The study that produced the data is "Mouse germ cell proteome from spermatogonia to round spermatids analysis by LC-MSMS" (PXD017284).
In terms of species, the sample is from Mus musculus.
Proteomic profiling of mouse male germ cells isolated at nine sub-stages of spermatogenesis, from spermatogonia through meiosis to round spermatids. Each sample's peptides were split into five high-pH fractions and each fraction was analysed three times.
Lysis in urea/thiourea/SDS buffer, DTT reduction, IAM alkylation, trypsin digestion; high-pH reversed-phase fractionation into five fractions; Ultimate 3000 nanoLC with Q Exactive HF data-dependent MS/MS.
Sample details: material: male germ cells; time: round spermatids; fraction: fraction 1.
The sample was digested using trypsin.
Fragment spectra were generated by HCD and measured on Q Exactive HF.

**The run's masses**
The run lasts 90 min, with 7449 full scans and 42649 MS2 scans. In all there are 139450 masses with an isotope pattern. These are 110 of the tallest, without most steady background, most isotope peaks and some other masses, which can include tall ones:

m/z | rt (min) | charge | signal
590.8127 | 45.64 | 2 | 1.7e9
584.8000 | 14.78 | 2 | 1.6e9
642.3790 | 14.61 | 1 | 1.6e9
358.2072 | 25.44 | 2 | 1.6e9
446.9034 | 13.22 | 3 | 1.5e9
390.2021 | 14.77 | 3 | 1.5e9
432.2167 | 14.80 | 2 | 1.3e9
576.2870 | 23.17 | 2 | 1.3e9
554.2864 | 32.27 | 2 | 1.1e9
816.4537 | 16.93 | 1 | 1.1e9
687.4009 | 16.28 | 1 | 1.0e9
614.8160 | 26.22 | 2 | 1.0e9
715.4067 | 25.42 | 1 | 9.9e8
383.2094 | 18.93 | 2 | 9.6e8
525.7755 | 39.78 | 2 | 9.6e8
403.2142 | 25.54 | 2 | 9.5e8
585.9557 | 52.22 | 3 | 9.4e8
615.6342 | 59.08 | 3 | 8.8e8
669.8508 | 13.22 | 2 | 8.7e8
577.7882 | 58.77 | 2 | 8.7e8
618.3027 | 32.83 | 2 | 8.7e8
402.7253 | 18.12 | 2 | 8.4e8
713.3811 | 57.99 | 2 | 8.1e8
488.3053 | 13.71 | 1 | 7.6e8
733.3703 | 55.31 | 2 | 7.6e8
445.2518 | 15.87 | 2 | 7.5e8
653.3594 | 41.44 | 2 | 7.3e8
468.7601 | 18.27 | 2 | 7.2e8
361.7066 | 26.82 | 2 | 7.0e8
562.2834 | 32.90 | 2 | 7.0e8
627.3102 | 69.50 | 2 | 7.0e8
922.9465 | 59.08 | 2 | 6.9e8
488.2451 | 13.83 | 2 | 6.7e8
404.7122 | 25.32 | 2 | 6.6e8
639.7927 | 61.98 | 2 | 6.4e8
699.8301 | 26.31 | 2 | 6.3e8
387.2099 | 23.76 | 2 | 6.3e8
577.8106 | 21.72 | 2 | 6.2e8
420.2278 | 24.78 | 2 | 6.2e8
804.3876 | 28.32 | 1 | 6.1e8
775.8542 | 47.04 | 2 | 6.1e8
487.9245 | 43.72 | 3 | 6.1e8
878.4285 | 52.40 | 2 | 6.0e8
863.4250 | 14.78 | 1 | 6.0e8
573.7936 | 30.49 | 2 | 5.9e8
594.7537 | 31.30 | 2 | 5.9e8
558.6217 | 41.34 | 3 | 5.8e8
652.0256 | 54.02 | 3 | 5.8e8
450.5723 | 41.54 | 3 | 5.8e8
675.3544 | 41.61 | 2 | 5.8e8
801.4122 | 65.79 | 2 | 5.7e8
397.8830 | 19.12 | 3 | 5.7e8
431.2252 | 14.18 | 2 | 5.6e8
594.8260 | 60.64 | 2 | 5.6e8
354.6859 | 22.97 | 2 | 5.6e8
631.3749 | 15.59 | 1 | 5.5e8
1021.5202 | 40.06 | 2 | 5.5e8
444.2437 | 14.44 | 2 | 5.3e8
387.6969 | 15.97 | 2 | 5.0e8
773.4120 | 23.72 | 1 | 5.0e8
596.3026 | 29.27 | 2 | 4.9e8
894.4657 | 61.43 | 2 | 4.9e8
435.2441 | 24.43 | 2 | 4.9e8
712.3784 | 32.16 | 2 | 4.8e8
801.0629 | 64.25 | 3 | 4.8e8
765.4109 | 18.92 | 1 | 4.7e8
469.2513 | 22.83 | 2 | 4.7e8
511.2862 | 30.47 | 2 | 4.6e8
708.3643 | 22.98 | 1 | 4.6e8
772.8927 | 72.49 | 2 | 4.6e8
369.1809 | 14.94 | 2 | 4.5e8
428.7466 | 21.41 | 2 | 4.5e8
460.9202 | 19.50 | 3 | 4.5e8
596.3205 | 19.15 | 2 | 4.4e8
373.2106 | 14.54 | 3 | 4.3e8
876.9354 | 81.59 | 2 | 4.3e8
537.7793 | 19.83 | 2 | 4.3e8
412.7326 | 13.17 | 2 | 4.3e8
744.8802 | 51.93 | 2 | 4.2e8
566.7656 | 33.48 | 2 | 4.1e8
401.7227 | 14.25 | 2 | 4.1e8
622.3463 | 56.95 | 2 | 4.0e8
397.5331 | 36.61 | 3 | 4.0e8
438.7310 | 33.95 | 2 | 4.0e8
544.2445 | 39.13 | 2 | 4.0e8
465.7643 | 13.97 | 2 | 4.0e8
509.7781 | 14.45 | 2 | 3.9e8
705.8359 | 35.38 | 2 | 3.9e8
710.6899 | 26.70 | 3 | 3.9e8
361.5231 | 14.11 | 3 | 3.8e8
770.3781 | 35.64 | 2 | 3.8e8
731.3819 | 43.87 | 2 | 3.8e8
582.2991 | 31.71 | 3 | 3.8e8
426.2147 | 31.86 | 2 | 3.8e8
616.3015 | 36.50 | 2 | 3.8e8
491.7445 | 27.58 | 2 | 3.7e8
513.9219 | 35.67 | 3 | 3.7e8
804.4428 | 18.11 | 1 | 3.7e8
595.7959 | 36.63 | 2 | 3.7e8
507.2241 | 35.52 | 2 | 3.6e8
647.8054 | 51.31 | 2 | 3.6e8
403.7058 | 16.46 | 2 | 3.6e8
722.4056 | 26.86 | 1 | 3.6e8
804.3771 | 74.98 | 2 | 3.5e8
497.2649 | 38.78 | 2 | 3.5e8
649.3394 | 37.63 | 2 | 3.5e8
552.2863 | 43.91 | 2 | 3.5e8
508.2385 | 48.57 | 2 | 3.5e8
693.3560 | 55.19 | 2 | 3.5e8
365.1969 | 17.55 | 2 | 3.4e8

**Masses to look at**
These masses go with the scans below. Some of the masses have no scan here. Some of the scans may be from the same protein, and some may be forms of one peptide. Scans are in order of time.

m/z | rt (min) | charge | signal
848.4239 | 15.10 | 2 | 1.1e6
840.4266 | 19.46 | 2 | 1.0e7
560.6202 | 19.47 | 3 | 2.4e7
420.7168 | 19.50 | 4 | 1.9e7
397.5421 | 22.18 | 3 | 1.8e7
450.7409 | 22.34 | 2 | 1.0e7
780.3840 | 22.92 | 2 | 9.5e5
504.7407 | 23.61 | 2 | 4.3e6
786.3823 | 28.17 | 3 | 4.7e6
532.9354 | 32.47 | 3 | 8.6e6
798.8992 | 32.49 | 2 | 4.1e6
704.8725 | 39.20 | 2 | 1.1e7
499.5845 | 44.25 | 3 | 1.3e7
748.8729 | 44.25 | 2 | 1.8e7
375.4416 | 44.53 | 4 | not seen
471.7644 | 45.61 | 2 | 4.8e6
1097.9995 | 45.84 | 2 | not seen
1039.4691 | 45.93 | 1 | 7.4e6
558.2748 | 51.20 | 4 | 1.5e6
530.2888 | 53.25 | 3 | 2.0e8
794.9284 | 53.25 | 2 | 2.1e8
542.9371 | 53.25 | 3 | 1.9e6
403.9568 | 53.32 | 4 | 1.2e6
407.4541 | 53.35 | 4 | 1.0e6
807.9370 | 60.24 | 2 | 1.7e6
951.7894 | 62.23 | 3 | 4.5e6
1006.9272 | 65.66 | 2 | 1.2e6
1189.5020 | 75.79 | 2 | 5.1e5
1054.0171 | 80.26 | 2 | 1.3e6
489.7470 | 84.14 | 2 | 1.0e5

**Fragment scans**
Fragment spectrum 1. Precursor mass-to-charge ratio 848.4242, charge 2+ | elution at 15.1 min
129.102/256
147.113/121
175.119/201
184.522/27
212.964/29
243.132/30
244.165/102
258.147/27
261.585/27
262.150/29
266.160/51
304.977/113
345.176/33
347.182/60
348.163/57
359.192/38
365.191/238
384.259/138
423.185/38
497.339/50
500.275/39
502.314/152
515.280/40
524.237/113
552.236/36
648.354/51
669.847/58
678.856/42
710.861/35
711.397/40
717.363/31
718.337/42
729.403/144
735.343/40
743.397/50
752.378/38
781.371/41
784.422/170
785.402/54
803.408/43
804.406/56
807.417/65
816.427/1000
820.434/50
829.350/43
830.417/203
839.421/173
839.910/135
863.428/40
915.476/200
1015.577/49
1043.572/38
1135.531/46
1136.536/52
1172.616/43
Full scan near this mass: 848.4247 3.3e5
Likeliest peptide: LGGK(me2)LSSEDKETM(ox)EK
Est. probability: 0.85
Fragment ions:
mz,ion
816.427,parent-CH4SO++
129.102,y1-H2O
915.476,b9
839.421,parent-H2O++
384.259,b4
839.910,parent-NH3++
147.113,y1
524.237,y4
497.339,b5
1015.577,a10
1172.616,b11
781.371,y6
1043.572,b10
423.185,y3
359.192,y3-CH4SO
258.147,y2-H2O

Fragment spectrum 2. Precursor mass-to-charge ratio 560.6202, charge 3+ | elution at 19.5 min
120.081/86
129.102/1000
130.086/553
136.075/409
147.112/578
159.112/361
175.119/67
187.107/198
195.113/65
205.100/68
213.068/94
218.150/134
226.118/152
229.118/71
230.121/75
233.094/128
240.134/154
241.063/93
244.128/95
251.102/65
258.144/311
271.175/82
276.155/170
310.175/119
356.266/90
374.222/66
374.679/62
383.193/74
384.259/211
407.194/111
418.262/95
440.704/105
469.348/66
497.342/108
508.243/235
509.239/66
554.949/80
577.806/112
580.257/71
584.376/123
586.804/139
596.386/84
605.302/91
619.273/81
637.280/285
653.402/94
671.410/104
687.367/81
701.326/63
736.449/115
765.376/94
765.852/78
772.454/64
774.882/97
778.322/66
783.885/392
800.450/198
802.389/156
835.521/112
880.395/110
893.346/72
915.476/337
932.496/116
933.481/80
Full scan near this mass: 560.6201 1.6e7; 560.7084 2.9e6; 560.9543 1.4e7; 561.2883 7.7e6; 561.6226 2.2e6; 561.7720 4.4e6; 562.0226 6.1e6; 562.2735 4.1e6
Against scan 1, this peptide measures about 16.00 Da lighter. Recurring here: scan 1's b4, b5, b9 and y1. Moved by the same mass: that scan's y3 to 407.194, y4 to 508.243, y6 to 765.376.
Likeliest peptide: LGGK(me2)LSSEDKETMEK
Est. probability: 0.85
Fragment ions:
mz,ion
129.102,y1-H2O
147.112,y1
130.086,y1-NH3
783.885,y14++
915.476,b9
258.144,y2-H2O
637.280,y5
508.243,y4
384.259,b4
800.450,b8
276.155,y2
586.804,b11++
233.094,internal TM
584.376,b6
577.806,b11-H2O++
407.194,y3
880.395,y7
497.342,b5
440.704,y7++
671.410,b7
774.882,y14-H2O++
244.128,internal DK
765.376,y6
653.402,b7-H2O
356.266,a4
271.175,internal GGK(me2)
619.273,y5-H2O
554.949,parent-NH3+++
383.193,y6++
205.100,internal TM-CO
469.348,a5
772.454,a8
374.679,y6-NH3++

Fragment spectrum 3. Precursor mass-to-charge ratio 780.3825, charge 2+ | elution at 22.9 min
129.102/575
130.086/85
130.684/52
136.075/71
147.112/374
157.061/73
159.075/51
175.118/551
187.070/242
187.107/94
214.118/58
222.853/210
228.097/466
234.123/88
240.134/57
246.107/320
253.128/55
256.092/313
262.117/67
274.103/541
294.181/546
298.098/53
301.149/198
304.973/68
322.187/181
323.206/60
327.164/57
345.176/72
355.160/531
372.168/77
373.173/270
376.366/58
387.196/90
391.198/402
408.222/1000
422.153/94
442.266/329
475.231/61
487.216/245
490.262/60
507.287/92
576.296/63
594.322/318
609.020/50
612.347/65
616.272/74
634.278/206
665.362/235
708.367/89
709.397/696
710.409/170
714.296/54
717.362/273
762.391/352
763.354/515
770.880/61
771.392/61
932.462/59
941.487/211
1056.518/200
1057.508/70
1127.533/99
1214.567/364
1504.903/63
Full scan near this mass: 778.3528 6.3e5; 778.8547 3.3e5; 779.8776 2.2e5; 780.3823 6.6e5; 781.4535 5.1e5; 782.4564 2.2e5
Likeliest peptide: SSAVSADTMPPKPDR at M+1
Est. probability: 0.99
Fragment ions:
mz,ion
709.397,y6
175.118,y1
274.103,internal SAD
228.097,b3-H2O
1214.567,y11
246.107,b3
256.092,internal SAD-H2O
373.173,internal VSAD
941.487,y8
1056.518,y9
1127.533,y10
387.196,y3
157.061,b2-H2O
345.176,b4
612.347,y5
770.880,parent-H2O++
323.206,internal PPK
327.164,b4-H2O

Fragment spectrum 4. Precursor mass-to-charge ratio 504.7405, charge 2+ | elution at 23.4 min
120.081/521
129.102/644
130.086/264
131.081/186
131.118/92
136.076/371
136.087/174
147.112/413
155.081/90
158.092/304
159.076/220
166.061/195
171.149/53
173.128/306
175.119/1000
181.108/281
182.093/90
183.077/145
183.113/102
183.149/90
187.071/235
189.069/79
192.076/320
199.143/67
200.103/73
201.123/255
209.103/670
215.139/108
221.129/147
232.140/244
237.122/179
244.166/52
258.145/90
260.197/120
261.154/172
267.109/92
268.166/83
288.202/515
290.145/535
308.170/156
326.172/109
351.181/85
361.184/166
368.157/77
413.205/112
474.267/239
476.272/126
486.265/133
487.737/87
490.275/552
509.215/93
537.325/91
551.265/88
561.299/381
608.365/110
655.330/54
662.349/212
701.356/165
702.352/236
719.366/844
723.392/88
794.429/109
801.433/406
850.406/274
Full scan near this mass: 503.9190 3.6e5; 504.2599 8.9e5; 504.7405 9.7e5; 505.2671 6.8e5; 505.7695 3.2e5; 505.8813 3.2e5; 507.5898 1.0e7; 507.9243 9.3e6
Likeliest peptide: GTMGTSLEGR
Est. probability: 0.99
Fragment ions:
mz,ion
175.119,y1
719.366,y7
561.299,y5
158.092,y1-NH3
850.406,y8
232.140,y2
474.267,y4
159.076,b2
662.349,y6
131.081,a2
361.184,y3
701.356,y7-H2O
351.181,y7-H2O++

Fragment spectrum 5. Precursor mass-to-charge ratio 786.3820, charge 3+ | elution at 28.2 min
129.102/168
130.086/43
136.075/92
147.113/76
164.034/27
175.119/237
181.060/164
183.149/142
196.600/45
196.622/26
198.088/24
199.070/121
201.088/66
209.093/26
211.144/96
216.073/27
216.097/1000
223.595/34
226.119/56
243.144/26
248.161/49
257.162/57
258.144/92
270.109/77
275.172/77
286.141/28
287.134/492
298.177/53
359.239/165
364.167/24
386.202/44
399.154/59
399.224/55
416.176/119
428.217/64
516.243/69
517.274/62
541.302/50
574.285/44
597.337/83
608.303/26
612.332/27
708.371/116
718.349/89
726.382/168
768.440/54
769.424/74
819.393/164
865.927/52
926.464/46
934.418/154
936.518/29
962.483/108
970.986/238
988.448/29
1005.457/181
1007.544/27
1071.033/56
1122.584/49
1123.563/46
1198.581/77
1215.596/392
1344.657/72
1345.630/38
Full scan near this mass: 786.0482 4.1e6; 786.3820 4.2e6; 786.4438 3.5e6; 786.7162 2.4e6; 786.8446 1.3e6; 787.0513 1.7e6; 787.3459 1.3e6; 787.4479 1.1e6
Likeliest peptide: not identified

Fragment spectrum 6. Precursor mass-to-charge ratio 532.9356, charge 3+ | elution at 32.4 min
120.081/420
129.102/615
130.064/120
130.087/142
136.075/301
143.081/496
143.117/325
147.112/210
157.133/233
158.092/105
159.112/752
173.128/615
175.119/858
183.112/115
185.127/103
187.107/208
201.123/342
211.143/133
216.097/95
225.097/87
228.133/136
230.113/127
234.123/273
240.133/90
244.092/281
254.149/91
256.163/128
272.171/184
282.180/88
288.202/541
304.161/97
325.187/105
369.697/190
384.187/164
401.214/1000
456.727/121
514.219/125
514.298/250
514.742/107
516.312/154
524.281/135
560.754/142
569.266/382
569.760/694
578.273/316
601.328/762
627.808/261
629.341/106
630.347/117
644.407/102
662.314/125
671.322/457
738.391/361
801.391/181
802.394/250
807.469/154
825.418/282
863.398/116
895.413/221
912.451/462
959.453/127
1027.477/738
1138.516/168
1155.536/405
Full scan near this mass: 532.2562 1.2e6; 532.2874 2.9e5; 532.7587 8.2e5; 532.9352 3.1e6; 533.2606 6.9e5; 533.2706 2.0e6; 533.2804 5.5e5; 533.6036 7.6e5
Likeliest peptide: AALSVQDSSHSLPER
Est. probability: 0.99
Fragment ions:
mz,ion
401.214,y3
175.119,y1
601.328,y5
159.112,internal SV-CO
1027.477,y9
569.760,y10-NH3++
173.128,internal LS-CO
143.081,b2
912.451,y8
671.322,y12++
1155.536,y10
569.266,y10-H2O++
738.391,y6
201.123,internal LS
578.273,y10++
825.418,y7
244.092,internal QD
627.808,y11++
514.298,y4
157.133,internal AL-CO
187.107,internal SV
369.697,y6++
1138.516,y10-NH3
384.187,y3-NH3
228.133,internal VQ
211.143,internal LP
256.163,b3
662.314,y12-H2O++
456.727,y8++
183.112,internal LS-H2O
325.187,b4-H2O
158.092,y1-NH3
185.127,internal AL
304.161,y2
216.097,internal QD-CO
225.097,internal SH

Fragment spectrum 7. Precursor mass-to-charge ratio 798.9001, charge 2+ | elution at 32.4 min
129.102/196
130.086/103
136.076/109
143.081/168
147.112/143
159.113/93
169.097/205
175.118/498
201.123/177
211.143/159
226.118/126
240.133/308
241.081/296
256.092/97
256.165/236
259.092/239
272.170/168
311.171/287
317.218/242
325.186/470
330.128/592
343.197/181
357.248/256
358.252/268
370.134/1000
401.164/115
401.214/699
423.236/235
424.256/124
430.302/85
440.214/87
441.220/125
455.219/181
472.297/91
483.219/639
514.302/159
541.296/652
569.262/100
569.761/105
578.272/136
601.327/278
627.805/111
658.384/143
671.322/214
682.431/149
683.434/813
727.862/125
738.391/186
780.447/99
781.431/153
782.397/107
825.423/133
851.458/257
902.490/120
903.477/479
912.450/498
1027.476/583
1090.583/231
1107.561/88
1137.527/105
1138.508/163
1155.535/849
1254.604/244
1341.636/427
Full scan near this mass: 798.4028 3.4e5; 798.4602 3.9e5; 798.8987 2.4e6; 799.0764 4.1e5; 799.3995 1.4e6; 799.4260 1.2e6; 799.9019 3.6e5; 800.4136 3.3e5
Same neutral mass as scan 6, at another charge and at about the same time. The peaks in common include scan 6's y6, y7, y8, y9, y10, y10++, y11++ and y12++.
Likeliest peptide: AALSVQDSSHSLPER
Est. probability: 0.99
Fragment ions:
mz,ion
1155.535,y10
401.214,y3
1027.476,y9
175.118,y1
912.450,y8
325.186,b4-H2O
1341.636,y12
601.327,y5
1254.604,y11
256.165,b3
671.322,y12++
738.391,y6
343.197,b4
201.123,internal LS
143.081,b2
1138.508,y10-NH3
211.143,internal LP
514.302,y4
578.272,y10++
825.423,y7
727.862,y13++
424.256,b5-H2O
627.805,y11++
1137.527,y10-H2O
569.761,y10-NH3++
569.262,y10-H2O++

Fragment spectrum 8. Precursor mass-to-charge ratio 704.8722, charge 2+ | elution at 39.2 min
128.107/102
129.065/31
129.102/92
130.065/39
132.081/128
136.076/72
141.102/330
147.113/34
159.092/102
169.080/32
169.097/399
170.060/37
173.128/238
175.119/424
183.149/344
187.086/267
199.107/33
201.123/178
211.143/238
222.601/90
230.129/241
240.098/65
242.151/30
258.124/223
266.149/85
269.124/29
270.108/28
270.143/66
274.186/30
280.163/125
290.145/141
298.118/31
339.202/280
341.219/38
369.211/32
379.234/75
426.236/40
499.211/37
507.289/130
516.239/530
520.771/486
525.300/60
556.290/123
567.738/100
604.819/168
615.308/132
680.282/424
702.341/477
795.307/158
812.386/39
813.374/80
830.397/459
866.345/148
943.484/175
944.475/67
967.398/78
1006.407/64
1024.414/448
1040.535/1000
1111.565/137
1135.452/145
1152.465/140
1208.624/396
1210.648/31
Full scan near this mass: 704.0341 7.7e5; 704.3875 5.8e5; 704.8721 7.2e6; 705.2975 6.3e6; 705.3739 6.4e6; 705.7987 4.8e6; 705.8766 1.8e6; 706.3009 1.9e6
Likeliest peptide: VTPAPLQSVPEDR
Est. probability: 0.99
Fragment ions:
mz,ion
1040.535,y9
516.239,y4
520.771,y9++
702.341,y6
830.397,y7
175.119,y1
169.097,internal PA
1208.624,y11
183.149,internal PL-CO
141.102,internal PA-CO
339.202,internal PLQ
173.128,a2
211.143,internal PL
201.123,b2
943.484,y8
604.819,y11++
290.145,y2
1111.565,y10
615.308,y5
507.289,internal PAPLQ
280.163,b3-H2O
556.290,y10++
266.149,internal PAP
813.374,y7-NH3
379.234,internal PAPL
270.143,internal TPA
525.300,internal PLQSV
426.236,internal PLQS
812.386,y7-H2O
341.219,a4
499.211,y4-NH3
199.107,internal TP
369.211,b4
242.151,internal LQ

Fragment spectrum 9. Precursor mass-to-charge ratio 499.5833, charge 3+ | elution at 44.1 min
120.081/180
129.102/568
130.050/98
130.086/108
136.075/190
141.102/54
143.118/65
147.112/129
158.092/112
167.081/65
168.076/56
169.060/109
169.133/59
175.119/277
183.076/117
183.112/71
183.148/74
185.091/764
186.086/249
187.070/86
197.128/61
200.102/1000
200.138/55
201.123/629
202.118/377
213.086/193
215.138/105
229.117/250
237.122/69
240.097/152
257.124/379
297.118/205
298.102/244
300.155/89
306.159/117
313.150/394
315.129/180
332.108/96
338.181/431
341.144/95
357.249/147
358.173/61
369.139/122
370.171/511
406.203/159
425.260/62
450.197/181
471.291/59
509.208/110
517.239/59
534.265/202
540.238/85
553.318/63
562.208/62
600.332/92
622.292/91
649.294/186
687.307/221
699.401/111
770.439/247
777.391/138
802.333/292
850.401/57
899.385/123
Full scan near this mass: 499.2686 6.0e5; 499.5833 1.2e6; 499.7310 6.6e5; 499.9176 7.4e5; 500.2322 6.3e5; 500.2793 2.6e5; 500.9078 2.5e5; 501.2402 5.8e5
Likeliest peptide: KSEDFIKDVEMR
Est. probability: 0.90
Fragment ions:
mz,ion
175.119,y1
534.265,y4
649.294,y5
120.081,immonium F
777.391,y6
306.159,y2
158.092,y1-NH3
517.239,y4-NH3

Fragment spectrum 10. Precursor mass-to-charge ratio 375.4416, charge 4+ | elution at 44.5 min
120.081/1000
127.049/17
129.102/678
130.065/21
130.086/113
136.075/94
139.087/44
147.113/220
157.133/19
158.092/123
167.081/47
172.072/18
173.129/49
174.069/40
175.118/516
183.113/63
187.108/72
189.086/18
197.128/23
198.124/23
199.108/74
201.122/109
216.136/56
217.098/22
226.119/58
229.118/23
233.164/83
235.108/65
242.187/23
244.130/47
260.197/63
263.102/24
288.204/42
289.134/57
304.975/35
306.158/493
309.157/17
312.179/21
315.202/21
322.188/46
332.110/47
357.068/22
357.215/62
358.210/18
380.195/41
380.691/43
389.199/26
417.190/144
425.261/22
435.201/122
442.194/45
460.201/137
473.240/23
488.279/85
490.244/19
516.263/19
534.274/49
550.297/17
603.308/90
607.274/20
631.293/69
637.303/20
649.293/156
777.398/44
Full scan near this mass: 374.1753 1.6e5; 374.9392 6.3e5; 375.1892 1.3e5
Likeliest peptide: KSEDFIKDVEMR at M+2
Est. probability: 0.99
Fragment ions:
mz,ion
120.081,immonium F
175.118,y1
306.158,y2
649.293,y5
417.190,y3-H2O
460.201,b4
158.092,y1-NH3
435.201,y3
201.122,internal VE-CO
199.108,b2-NH3
631.293,y5-H2O
235.108,internal DF-CO
357.215,internal IKD
289.134,y2-NH3
216.136,b2
534.274,y4
244.130,internal KD
332.110,internal SED
442.194,b4-H2O
777.398,y6
380.691,y6-NH3++
380.195,y6-H2O++
389.199,y6++
263.102,internal DF
242.187,internal IK
473.240,b8-H2O++
229.118,internal VE
198.124,b2-H2O
607.274,b5
516.263,y4-H2O

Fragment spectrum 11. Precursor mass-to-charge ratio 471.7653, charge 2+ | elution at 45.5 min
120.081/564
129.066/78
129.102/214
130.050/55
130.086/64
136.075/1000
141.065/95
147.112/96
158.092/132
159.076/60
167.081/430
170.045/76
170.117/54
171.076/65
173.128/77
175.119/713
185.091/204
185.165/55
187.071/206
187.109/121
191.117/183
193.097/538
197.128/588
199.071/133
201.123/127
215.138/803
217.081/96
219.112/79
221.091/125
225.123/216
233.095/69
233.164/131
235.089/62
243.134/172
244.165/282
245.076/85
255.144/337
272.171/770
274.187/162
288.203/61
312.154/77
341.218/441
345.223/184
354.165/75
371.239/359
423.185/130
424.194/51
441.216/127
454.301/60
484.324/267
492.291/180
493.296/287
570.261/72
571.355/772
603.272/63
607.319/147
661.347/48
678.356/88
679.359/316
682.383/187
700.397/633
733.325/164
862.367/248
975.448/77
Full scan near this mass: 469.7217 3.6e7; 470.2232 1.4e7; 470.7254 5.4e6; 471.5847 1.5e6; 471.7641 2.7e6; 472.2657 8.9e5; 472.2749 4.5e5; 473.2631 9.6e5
Likeliest peptide: ELESLVPR
Est. probability: 0.99
Fragment ions:
mz,ion
215.138,a2
571.355,y5
272.171,y2
175.119,y1
700.397,y6
371.239,y3
255.144,y2-NH3
484.324,y4
225.123,b2-H2O
682.383,y6-H2O
243.134,b2
158.092,y1-NH3
354.165,b3-H2O
Another precursor seems to contribute: GYAFIEYEHER, 3+, precursor 471.88. Ions: b2 221.091, y4 570.261, y5 733.325, y6 862.367, y7 975.448

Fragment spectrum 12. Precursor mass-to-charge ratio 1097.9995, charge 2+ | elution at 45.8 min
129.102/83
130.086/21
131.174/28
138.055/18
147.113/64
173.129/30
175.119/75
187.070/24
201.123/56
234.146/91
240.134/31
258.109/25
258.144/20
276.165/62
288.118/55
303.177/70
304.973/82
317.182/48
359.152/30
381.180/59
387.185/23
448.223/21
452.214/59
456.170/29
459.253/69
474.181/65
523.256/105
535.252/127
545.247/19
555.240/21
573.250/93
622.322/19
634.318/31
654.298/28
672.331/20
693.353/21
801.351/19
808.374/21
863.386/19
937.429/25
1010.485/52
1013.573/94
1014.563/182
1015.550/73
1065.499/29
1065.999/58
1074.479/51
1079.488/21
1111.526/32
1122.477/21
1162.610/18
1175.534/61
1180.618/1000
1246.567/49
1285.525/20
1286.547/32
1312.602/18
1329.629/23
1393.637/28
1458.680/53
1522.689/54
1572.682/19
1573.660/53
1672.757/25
Likeliest peptide: unidentified
Seems to contain ions of: VTGEADVEFATHEDAVAAM(ox)SK, 2+, precursor 1097.50. Ions: y1 147.113, b2 201.123, y2 234.146, b3 258.144, y3 381.180, b4 387.185, y4 452.214, y5 523.256, b6 573.250, y6 622.322, y9 937.429, y11 1175.534, y12 1246.567, y13 1393.637, y14 1522.689, b15 1572.682

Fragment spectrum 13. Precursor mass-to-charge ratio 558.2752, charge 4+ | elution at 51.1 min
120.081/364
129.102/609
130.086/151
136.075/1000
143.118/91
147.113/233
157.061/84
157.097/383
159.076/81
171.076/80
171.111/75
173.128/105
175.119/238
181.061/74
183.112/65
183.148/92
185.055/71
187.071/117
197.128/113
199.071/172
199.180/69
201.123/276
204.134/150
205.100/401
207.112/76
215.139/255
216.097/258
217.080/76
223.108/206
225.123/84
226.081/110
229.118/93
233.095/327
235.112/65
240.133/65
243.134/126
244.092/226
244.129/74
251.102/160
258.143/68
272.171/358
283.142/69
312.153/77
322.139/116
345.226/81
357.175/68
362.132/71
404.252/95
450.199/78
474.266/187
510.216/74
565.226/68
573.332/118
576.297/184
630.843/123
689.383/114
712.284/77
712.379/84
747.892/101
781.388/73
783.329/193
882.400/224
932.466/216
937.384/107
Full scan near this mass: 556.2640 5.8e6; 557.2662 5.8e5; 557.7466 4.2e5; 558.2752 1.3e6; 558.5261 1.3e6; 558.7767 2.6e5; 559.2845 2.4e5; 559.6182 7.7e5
Likeliest peptide: NELESYAYSLKN(deam)QIGDKEK
Est. probability: 0.95
Fragment ions:
mz,ion
136.075,immonium Y
129.102,y1-H2O
216.097,a2
147.113,y1
244.092,b2
932.466,y8
576.297,y5
130.086,y1-NH3
630.843,y11++
322.139,internal SYA
689.383,y6
226.081,b2-H2O
747.892,y13++
404.252,y3
712.379,y12++
258.143,y2-H2O
357.175,b3

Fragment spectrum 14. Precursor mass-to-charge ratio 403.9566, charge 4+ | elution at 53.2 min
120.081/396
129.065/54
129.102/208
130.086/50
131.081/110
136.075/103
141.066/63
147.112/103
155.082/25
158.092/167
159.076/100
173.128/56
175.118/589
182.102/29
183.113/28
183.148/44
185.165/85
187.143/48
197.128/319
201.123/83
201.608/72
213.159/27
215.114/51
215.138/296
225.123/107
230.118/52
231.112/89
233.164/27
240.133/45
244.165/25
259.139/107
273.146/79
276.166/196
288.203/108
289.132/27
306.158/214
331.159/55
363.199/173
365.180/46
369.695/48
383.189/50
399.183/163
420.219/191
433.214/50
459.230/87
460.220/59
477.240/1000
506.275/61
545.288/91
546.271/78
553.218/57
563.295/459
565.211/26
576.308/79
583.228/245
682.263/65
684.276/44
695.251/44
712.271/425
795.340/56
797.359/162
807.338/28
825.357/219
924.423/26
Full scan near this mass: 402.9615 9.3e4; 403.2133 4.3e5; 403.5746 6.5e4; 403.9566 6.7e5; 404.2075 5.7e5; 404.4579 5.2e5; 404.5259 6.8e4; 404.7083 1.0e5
Likeliest peptide: KSDIDEIVLVGGSTR with an aluminium ion in place of three protons (+23.958 Da); the site is not settled
Est. probability: 0.90
Fragment ions:
mz,ion
477.240,y5
175.118,y1
712.271,b6
583.228,b5
825.357,b7
276.166,y2
420.219,y4
363.199,y3
158.092,y1-NH3
797.359,a7
259.139,y2-NH3
459.230,y5-H2O
185.165,internal IV-CO
576.308,y6
201.608,y4-H2O++
331.159,b3
230.118,y5-H2O++
684.276,a6
695.251,b6-NH3
182.102,y3++
807.338,b7-H2O
213.159,internal IV
924.423,b8

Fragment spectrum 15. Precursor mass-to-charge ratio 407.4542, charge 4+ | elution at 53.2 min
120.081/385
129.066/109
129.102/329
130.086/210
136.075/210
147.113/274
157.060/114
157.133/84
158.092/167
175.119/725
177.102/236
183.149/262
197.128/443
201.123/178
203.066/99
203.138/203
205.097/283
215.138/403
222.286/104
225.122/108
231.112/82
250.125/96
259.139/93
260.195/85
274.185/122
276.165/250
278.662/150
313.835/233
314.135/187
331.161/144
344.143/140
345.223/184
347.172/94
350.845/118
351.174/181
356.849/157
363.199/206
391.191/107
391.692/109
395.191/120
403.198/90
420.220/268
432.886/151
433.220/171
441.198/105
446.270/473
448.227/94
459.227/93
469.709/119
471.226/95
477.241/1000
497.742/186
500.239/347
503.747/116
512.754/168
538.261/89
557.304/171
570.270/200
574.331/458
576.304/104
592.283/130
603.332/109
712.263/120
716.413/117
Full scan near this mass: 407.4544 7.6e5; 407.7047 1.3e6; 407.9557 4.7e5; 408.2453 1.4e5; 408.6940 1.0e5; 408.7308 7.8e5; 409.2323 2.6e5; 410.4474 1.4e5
Against scan 14, the neutral mass is about 13.99 Da heavier. Recurring here: scan 14's b3, y1, y2, y3, y4, y5 and y6.
Likeliest peptide: KSDIDEIVLVGGSTR, carrying a calcium ion in place of two protons (+37.947 Da) at an undetermined site
Est. probability: 0.90
Fragment ions:
mz,ion
477.241,y5
175.119,y1
420.220,y4
276.165,y2
363.199,y3
314.135,b3-NH3
158.092,y1-NH3
331.161,b3
592.283,y11++
469.709,b8++
576.304,y6
259.139,y2-NH3
459.227,y5-H2O
403.198,parent-NH3++++

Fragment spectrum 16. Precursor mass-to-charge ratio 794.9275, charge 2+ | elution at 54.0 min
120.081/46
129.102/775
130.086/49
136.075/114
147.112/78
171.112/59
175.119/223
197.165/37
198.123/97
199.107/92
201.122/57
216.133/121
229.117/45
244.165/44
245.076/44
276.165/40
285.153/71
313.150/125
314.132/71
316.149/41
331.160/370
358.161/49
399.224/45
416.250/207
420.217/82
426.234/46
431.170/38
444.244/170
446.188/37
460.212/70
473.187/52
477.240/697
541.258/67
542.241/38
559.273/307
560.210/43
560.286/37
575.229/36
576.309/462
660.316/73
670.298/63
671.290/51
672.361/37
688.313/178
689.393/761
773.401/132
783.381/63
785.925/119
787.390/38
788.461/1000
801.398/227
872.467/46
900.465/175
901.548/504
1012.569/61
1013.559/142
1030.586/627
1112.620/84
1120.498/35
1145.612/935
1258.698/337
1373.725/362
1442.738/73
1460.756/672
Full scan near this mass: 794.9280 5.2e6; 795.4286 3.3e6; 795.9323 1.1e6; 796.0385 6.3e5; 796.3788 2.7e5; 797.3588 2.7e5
Compared with scan 14, the neutral mass is about 23.96 Da lighter. The peaks in common include that scan's b3, y1, y2, y4, y5 and y6. Shifted by that mass: that scan's b5 to 559.273, b6 to 688.313, b7 to 801.398, b8 to 900.465.
Likeliest peptide: KSDIDEIVLVGGSTR
Est. probability: 0.99
Fragment ions:
mz,ion
788.461,y8
1145.612,y11
689.393,y7
477.240,y5
1460.756,y14
1030.586,y10
901.548,y9
576.309,y6
331.160,b3
1373.725,y13
1258.698,y12
559.273,b5
801.398,b7
175.119,y1
416.250,a4
688.313,b6
900.465,b8
444.244,b4
773.401,a7
313.150,b3-H2O
216.133,b2
785.925,parent-H2O++
198.123,b2-H2O
199.107,b2-NH3
1112.620,b10
420.217,y4
660.316,a6
1442.738,y14-H2O
314.132,b3-NH3
460.212,y5-NH3
541.258,b5-H2O
670.298,b6-H2O
783.381,b7-H2O
1012.569,y10-H2O
201.122,internal DI-CO
473.187,internal DIDE
671.290,b6-NH3
358.161,internal IDE
426.234,b4-H2O
872.467,a8
229.117,internal DI
245.076,internal DE
316.149,internal SDI
276.165,y2
542.241,b5-NH3
672.361,y7-NH3

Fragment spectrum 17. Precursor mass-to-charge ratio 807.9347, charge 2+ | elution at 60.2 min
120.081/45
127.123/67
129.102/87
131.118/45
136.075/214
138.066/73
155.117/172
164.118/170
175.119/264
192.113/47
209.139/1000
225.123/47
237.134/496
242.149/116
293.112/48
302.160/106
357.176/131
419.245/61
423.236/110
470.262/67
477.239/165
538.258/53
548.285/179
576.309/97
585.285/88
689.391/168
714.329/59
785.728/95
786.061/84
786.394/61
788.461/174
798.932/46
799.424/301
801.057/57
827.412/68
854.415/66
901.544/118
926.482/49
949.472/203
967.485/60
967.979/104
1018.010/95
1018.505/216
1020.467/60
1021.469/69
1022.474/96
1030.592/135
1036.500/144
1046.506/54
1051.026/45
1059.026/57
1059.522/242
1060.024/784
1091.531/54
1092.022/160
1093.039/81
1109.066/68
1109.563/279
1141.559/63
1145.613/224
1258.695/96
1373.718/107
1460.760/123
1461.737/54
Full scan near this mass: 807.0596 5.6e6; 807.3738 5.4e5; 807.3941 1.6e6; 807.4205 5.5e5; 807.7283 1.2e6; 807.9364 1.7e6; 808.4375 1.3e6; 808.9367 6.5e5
Compared with scan 16, this peptide measures about 26.01 Da heavier. Recurring here: scan 16's y7, y8, y9, y10, y11, y12, y13 and y14. Moved by the same mass: scan 16's b2 to 242.149, b3 to 357.176, b4 to 470.262, b5 to 585.285, b6 to 714.329.
Likeliest peptide: (+26)-KSDIDEIVLVGGSTR
Est. probability: 0.90
Fragment ions:
mz,ion
799.424,parent-NH3++
175.119,y1
1145.613,y11
788.461,y8
155.117,b1
689.391,y7
477.239,y5
1030.592,y10
357.176,b3
1460.760,y14
901.544,y9
242.149,b2
1373.718,y13
576.309,y6
1258.695,y12
585.285,b5
827.412,b7
127.123,a1
470.262,b4
714.329,b6
926.482,b8
225.123,b2-NH3
798.932,parent-H2O++

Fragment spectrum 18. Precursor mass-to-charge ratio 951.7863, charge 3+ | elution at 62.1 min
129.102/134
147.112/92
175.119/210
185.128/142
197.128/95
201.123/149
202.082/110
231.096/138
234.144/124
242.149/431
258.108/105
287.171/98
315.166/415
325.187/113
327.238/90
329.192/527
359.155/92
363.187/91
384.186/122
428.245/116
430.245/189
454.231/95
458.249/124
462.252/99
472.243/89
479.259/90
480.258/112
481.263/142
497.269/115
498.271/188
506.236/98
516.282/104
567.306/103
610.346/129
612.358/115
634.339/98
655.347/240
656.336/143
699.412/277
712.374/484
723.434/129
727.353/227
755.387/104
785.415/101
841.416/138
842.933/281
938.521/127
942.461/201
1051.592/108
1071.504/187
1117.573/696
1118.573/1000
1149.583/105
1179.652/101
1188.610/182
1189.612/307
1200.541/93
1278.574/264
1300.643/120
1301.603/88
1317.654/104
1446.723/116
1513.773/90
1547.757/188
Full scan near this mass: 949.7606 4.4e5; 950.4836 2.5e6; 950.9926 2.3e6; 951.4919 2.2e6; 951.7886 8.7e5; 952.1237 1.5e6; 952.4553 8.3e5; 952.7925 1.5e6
Likeliest peptide: ARPVWITNLQEDETEETEGPQTPGR
Est. probability: 0.99
Fragment ions:
mz,ion
329.192,y3
712.374,y7
655.347,y6
175.119,y1
942.461,y9
430.245,y4
1071.504,y10
841.416,y8
723.434,b6
610.346,b5
938.521,b8
384.186,internal GPQT
1051.592,b9
1179.652,b10
1200.541,y11
1301.603,y12

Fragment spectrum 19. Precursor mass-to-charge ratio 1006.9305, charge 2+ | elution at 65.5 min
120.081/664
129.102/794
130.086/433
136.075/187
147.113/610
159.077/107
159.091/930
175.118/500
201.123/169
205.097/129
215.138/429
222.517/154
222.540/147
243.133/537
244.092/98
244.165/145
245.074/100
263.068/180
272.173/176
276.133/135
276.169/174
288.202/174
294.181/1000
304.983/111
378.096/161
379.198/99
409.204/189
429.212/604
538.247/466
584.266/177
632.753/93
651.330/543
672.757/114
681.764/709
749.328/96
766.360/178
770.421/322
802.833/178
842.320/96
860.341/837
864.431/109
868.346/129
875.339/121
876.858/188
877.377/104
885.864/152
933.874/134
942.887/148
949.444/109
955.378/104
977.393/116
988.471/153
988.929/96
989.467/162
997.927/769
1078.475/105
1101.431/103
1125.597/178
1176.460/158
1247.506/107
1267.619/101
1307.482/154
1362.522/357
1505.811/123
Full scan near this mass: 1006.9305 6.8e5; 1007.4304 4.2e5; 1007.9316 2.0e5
Likeliest peptide: IEWLESHQDADIEDFK with a potassium ion in place of a proton (+37.956 Da) (unlocalised)
Est. probability: 0.90
Fragment ions:
mz,ion
294.181,y2
159.091,immonium W
860.341,b14++
129.102,y1-H2O
997.927,parent-H2O++
681.764,b11++
120.081,immonium F
147.113,y1
429.212,b3
651.330,y5
243.133,b2
538.247,y4
130.086,y1-NH3
215.138,a2
1362.522,b11
409.204,y3
876.858,y14-H2O++
766.360,y6
802.833,b13++
276.169,y2-H2O
1176.460,b9
885.864,y14++
933.874,b15++
672.757,b11-H2O++
1247.506,b10
245.074,internal ED
244.092,internal QD
749.328,y6-NH3

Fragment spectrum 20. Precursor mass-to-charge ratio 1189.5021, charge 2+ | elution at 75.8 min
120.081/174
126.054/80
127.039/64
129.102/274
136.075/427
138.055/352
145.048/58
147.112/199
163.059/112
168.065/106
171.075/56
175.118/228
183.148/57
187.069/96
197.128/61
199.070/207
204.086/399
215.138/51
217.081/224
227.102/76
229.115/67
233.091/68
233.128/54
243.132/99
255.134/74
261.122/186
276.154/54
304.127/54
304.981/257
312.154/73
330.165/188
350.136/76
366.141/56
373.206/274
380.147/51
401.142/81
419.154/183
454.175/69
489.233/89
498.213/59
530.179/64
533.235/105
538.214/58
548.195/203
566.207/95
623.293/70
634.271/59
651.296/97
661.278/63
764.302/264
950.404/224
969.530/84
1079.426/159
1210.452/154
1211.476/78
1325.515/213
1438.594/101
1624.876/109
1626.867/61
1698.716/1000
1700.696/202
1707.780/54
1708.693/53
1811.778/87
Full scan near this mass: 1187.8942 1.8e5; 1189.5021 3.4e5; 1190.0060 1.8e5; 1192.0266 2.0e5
Likeliest peptide: none found

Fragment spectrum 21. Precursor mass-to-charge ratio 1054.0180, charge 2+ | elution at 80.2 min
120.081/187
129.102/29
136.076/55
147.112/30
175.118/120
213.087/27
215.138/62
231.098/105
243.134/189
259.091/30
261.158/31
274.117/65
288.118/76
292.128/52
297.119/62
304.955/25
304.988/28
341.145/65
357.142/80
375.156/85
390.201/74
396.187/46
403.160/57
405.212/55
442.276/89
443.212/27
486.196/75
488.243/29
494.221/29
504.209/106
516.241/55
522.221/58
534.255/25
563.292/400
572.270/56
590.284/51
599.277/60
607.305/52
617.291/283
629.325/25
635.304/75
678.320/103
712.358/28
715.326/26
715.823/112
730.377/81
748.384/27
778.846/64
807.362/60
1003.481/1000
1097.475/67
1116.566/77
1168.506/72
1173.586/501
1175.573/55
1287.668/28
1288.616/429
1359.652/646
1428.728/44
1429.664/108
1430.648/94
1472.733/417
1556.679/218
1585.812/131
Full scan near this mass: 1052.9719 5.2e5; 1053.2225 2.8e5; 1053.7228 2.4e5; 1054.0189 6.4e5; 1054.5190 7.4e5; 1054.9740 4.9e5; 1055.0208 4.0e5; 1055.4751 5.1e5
Likeliest peptide: TEGSFLLADGLPVEDSGPFR
Est. probability: 0.99
Fragment ions:
mz,ion
1003.481,y9
1359.652,y13
1173.586,y11
1288.616,y12
1472.733,y14
563.292,y5
617.291,b6-H2O
120.081,immonium F
1585.812,y15
175.118,y1
504.209,b5-H2O
231.098,b2
678.320,y6
730.377,b7-H2O
357.142,b4-H2O
1116.566,y10
288.118,b3
635.304,b6
274.117,internal GSF-H2O
807.362,y7
522.221,b5
405.212,internal GSFL
607.305,a6
292.128,internal GSF
261.158,internal FL
494.221,a5
748.384,b7
213.087,b2-H2O

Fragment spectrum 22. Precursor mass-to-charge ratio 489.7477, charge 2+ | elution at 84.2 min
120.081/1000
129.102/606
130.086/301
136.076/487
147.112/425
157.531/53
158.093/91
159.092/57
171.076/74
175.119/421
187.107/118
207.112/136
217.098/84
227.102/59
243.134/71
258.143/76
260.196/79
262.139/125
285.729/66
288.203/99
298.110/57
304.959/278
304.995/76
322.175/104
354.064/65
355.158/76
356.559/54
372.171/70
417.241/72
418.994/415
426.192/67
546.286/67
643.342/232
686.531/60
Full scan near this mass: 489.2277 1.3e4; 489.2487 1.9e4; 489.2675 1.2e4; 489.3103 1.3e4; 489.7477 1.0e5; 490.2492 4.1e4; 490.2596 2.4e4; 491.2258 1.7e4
Likeliest peptide: unassigned

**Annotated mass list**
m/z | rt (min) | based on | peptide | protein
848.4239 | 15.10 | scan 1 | LGGK(me2)LSSEDKETM(ox)EK | Hspa5
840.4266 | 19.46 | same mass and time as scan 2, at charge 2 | LGGK(me2)LSSEDKETMEK | Hspa5
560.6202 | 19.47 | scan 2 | LGGK(me2)LSSEDKETMEK | Hspa5
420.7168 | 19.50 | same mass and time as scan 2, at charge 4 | LGGK(me2)LSSEDKETMEK | Hspa5
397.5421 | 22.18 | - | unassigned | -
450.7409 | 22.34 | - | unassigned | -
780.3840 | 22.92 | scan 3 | SSAVSADTMPPKPDR at M+1 | Usp42
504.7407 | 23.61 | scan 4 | GTMGTSLEGR | Zmynd15
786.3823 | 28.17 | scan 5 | unassigned | -
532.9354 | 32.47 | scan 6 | AALSVQDSSHSLPER | Usp42
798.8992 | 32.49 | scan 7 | AALSVQDSSHSLPER | Usp42
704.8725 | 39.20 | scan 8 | VTPAPLQSVPEDR | Usp42
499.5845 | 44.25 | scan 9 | KSEDFIKDVEMR | Usp42
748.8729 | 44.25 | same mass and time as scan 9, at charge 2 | KSEDFIKDVEMR | Usp42
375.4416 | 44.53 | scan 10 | KSEDFIKDVEMR at M+2 | Usp42
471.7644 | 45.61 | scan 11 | ELESLVPR | Zmynd15
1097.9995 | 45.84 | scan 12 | unassigned | -
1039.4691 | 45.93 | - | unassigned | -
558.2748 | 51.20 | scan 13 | NELESYAYSLKN(deam)QIGDKEK | Hspa5
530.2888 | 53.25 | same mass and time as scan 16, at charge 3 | KSDIDEIVLVGGSTR | Hspa5
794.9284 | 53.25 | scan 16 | KSDIDEIVLVGGSTR | Hspa5
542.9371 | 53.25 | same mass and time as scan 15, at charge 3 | KSDIDEIVLVGGSTR with a calcium ion in place of two protons (+37.947 Da); the site is not settled | Hspa5
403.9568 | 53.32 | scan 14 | KSDIDEIVLVGGSTR with an aluminium ion in place of three protons (+23.958 Da) (unlocalised) | Hspa5
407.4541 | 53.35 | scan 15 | KSDIDEIVLVGGSTR with a calcium ion in place of two protons (+37.947 Da); the site is not settled | Hspa5
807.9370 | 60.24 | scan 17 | (+26)-KSDIDEIVLVGGSTR | Hspa5
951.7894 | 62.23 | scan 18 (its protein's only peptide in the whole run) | ARPVWITNLQEDETEETEGPQTPGR | Wdr53 (rests on one peptide)
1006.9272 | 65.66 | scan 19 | IEWLESHQDADIEDFK plus a potassium ion in place of a proton (+37.956 Da), site not determined | Hspa5
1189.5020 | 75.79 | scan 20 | unassigned | -
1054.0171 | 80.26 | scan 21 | TEGSFLLADGLPVEDSGPFR | Usp42
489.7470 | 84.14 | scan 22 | unassigned | -

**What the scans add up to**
- Scans 1, 2, 13, 14, 15, 16, 17 and 19: 4 peptides of Endoplasmic reticulum chaperone BiP (Hspa5, P20029). These scans cover residues 354-368, 564-597 and 603-618 of its 655 residues.
- Scans 3, 6, 7, 8, 9, 10 and 21: 5 peptides of Ubiquitin carboxyl-terminal hydrolase 42 (Usp42, B2RQC2). These scans cover residues 698-710, 891-905, 1144-1158, 1254-1265 and 1281-1300 of its 1324 residues.
- Scans 4 and 11: 2 peptides of Zinc finger MYND domain-containing protein 15 (Zmynd15, Q8C0R7). These scans cover residues 30-39 and 271-278 of its 736 residues.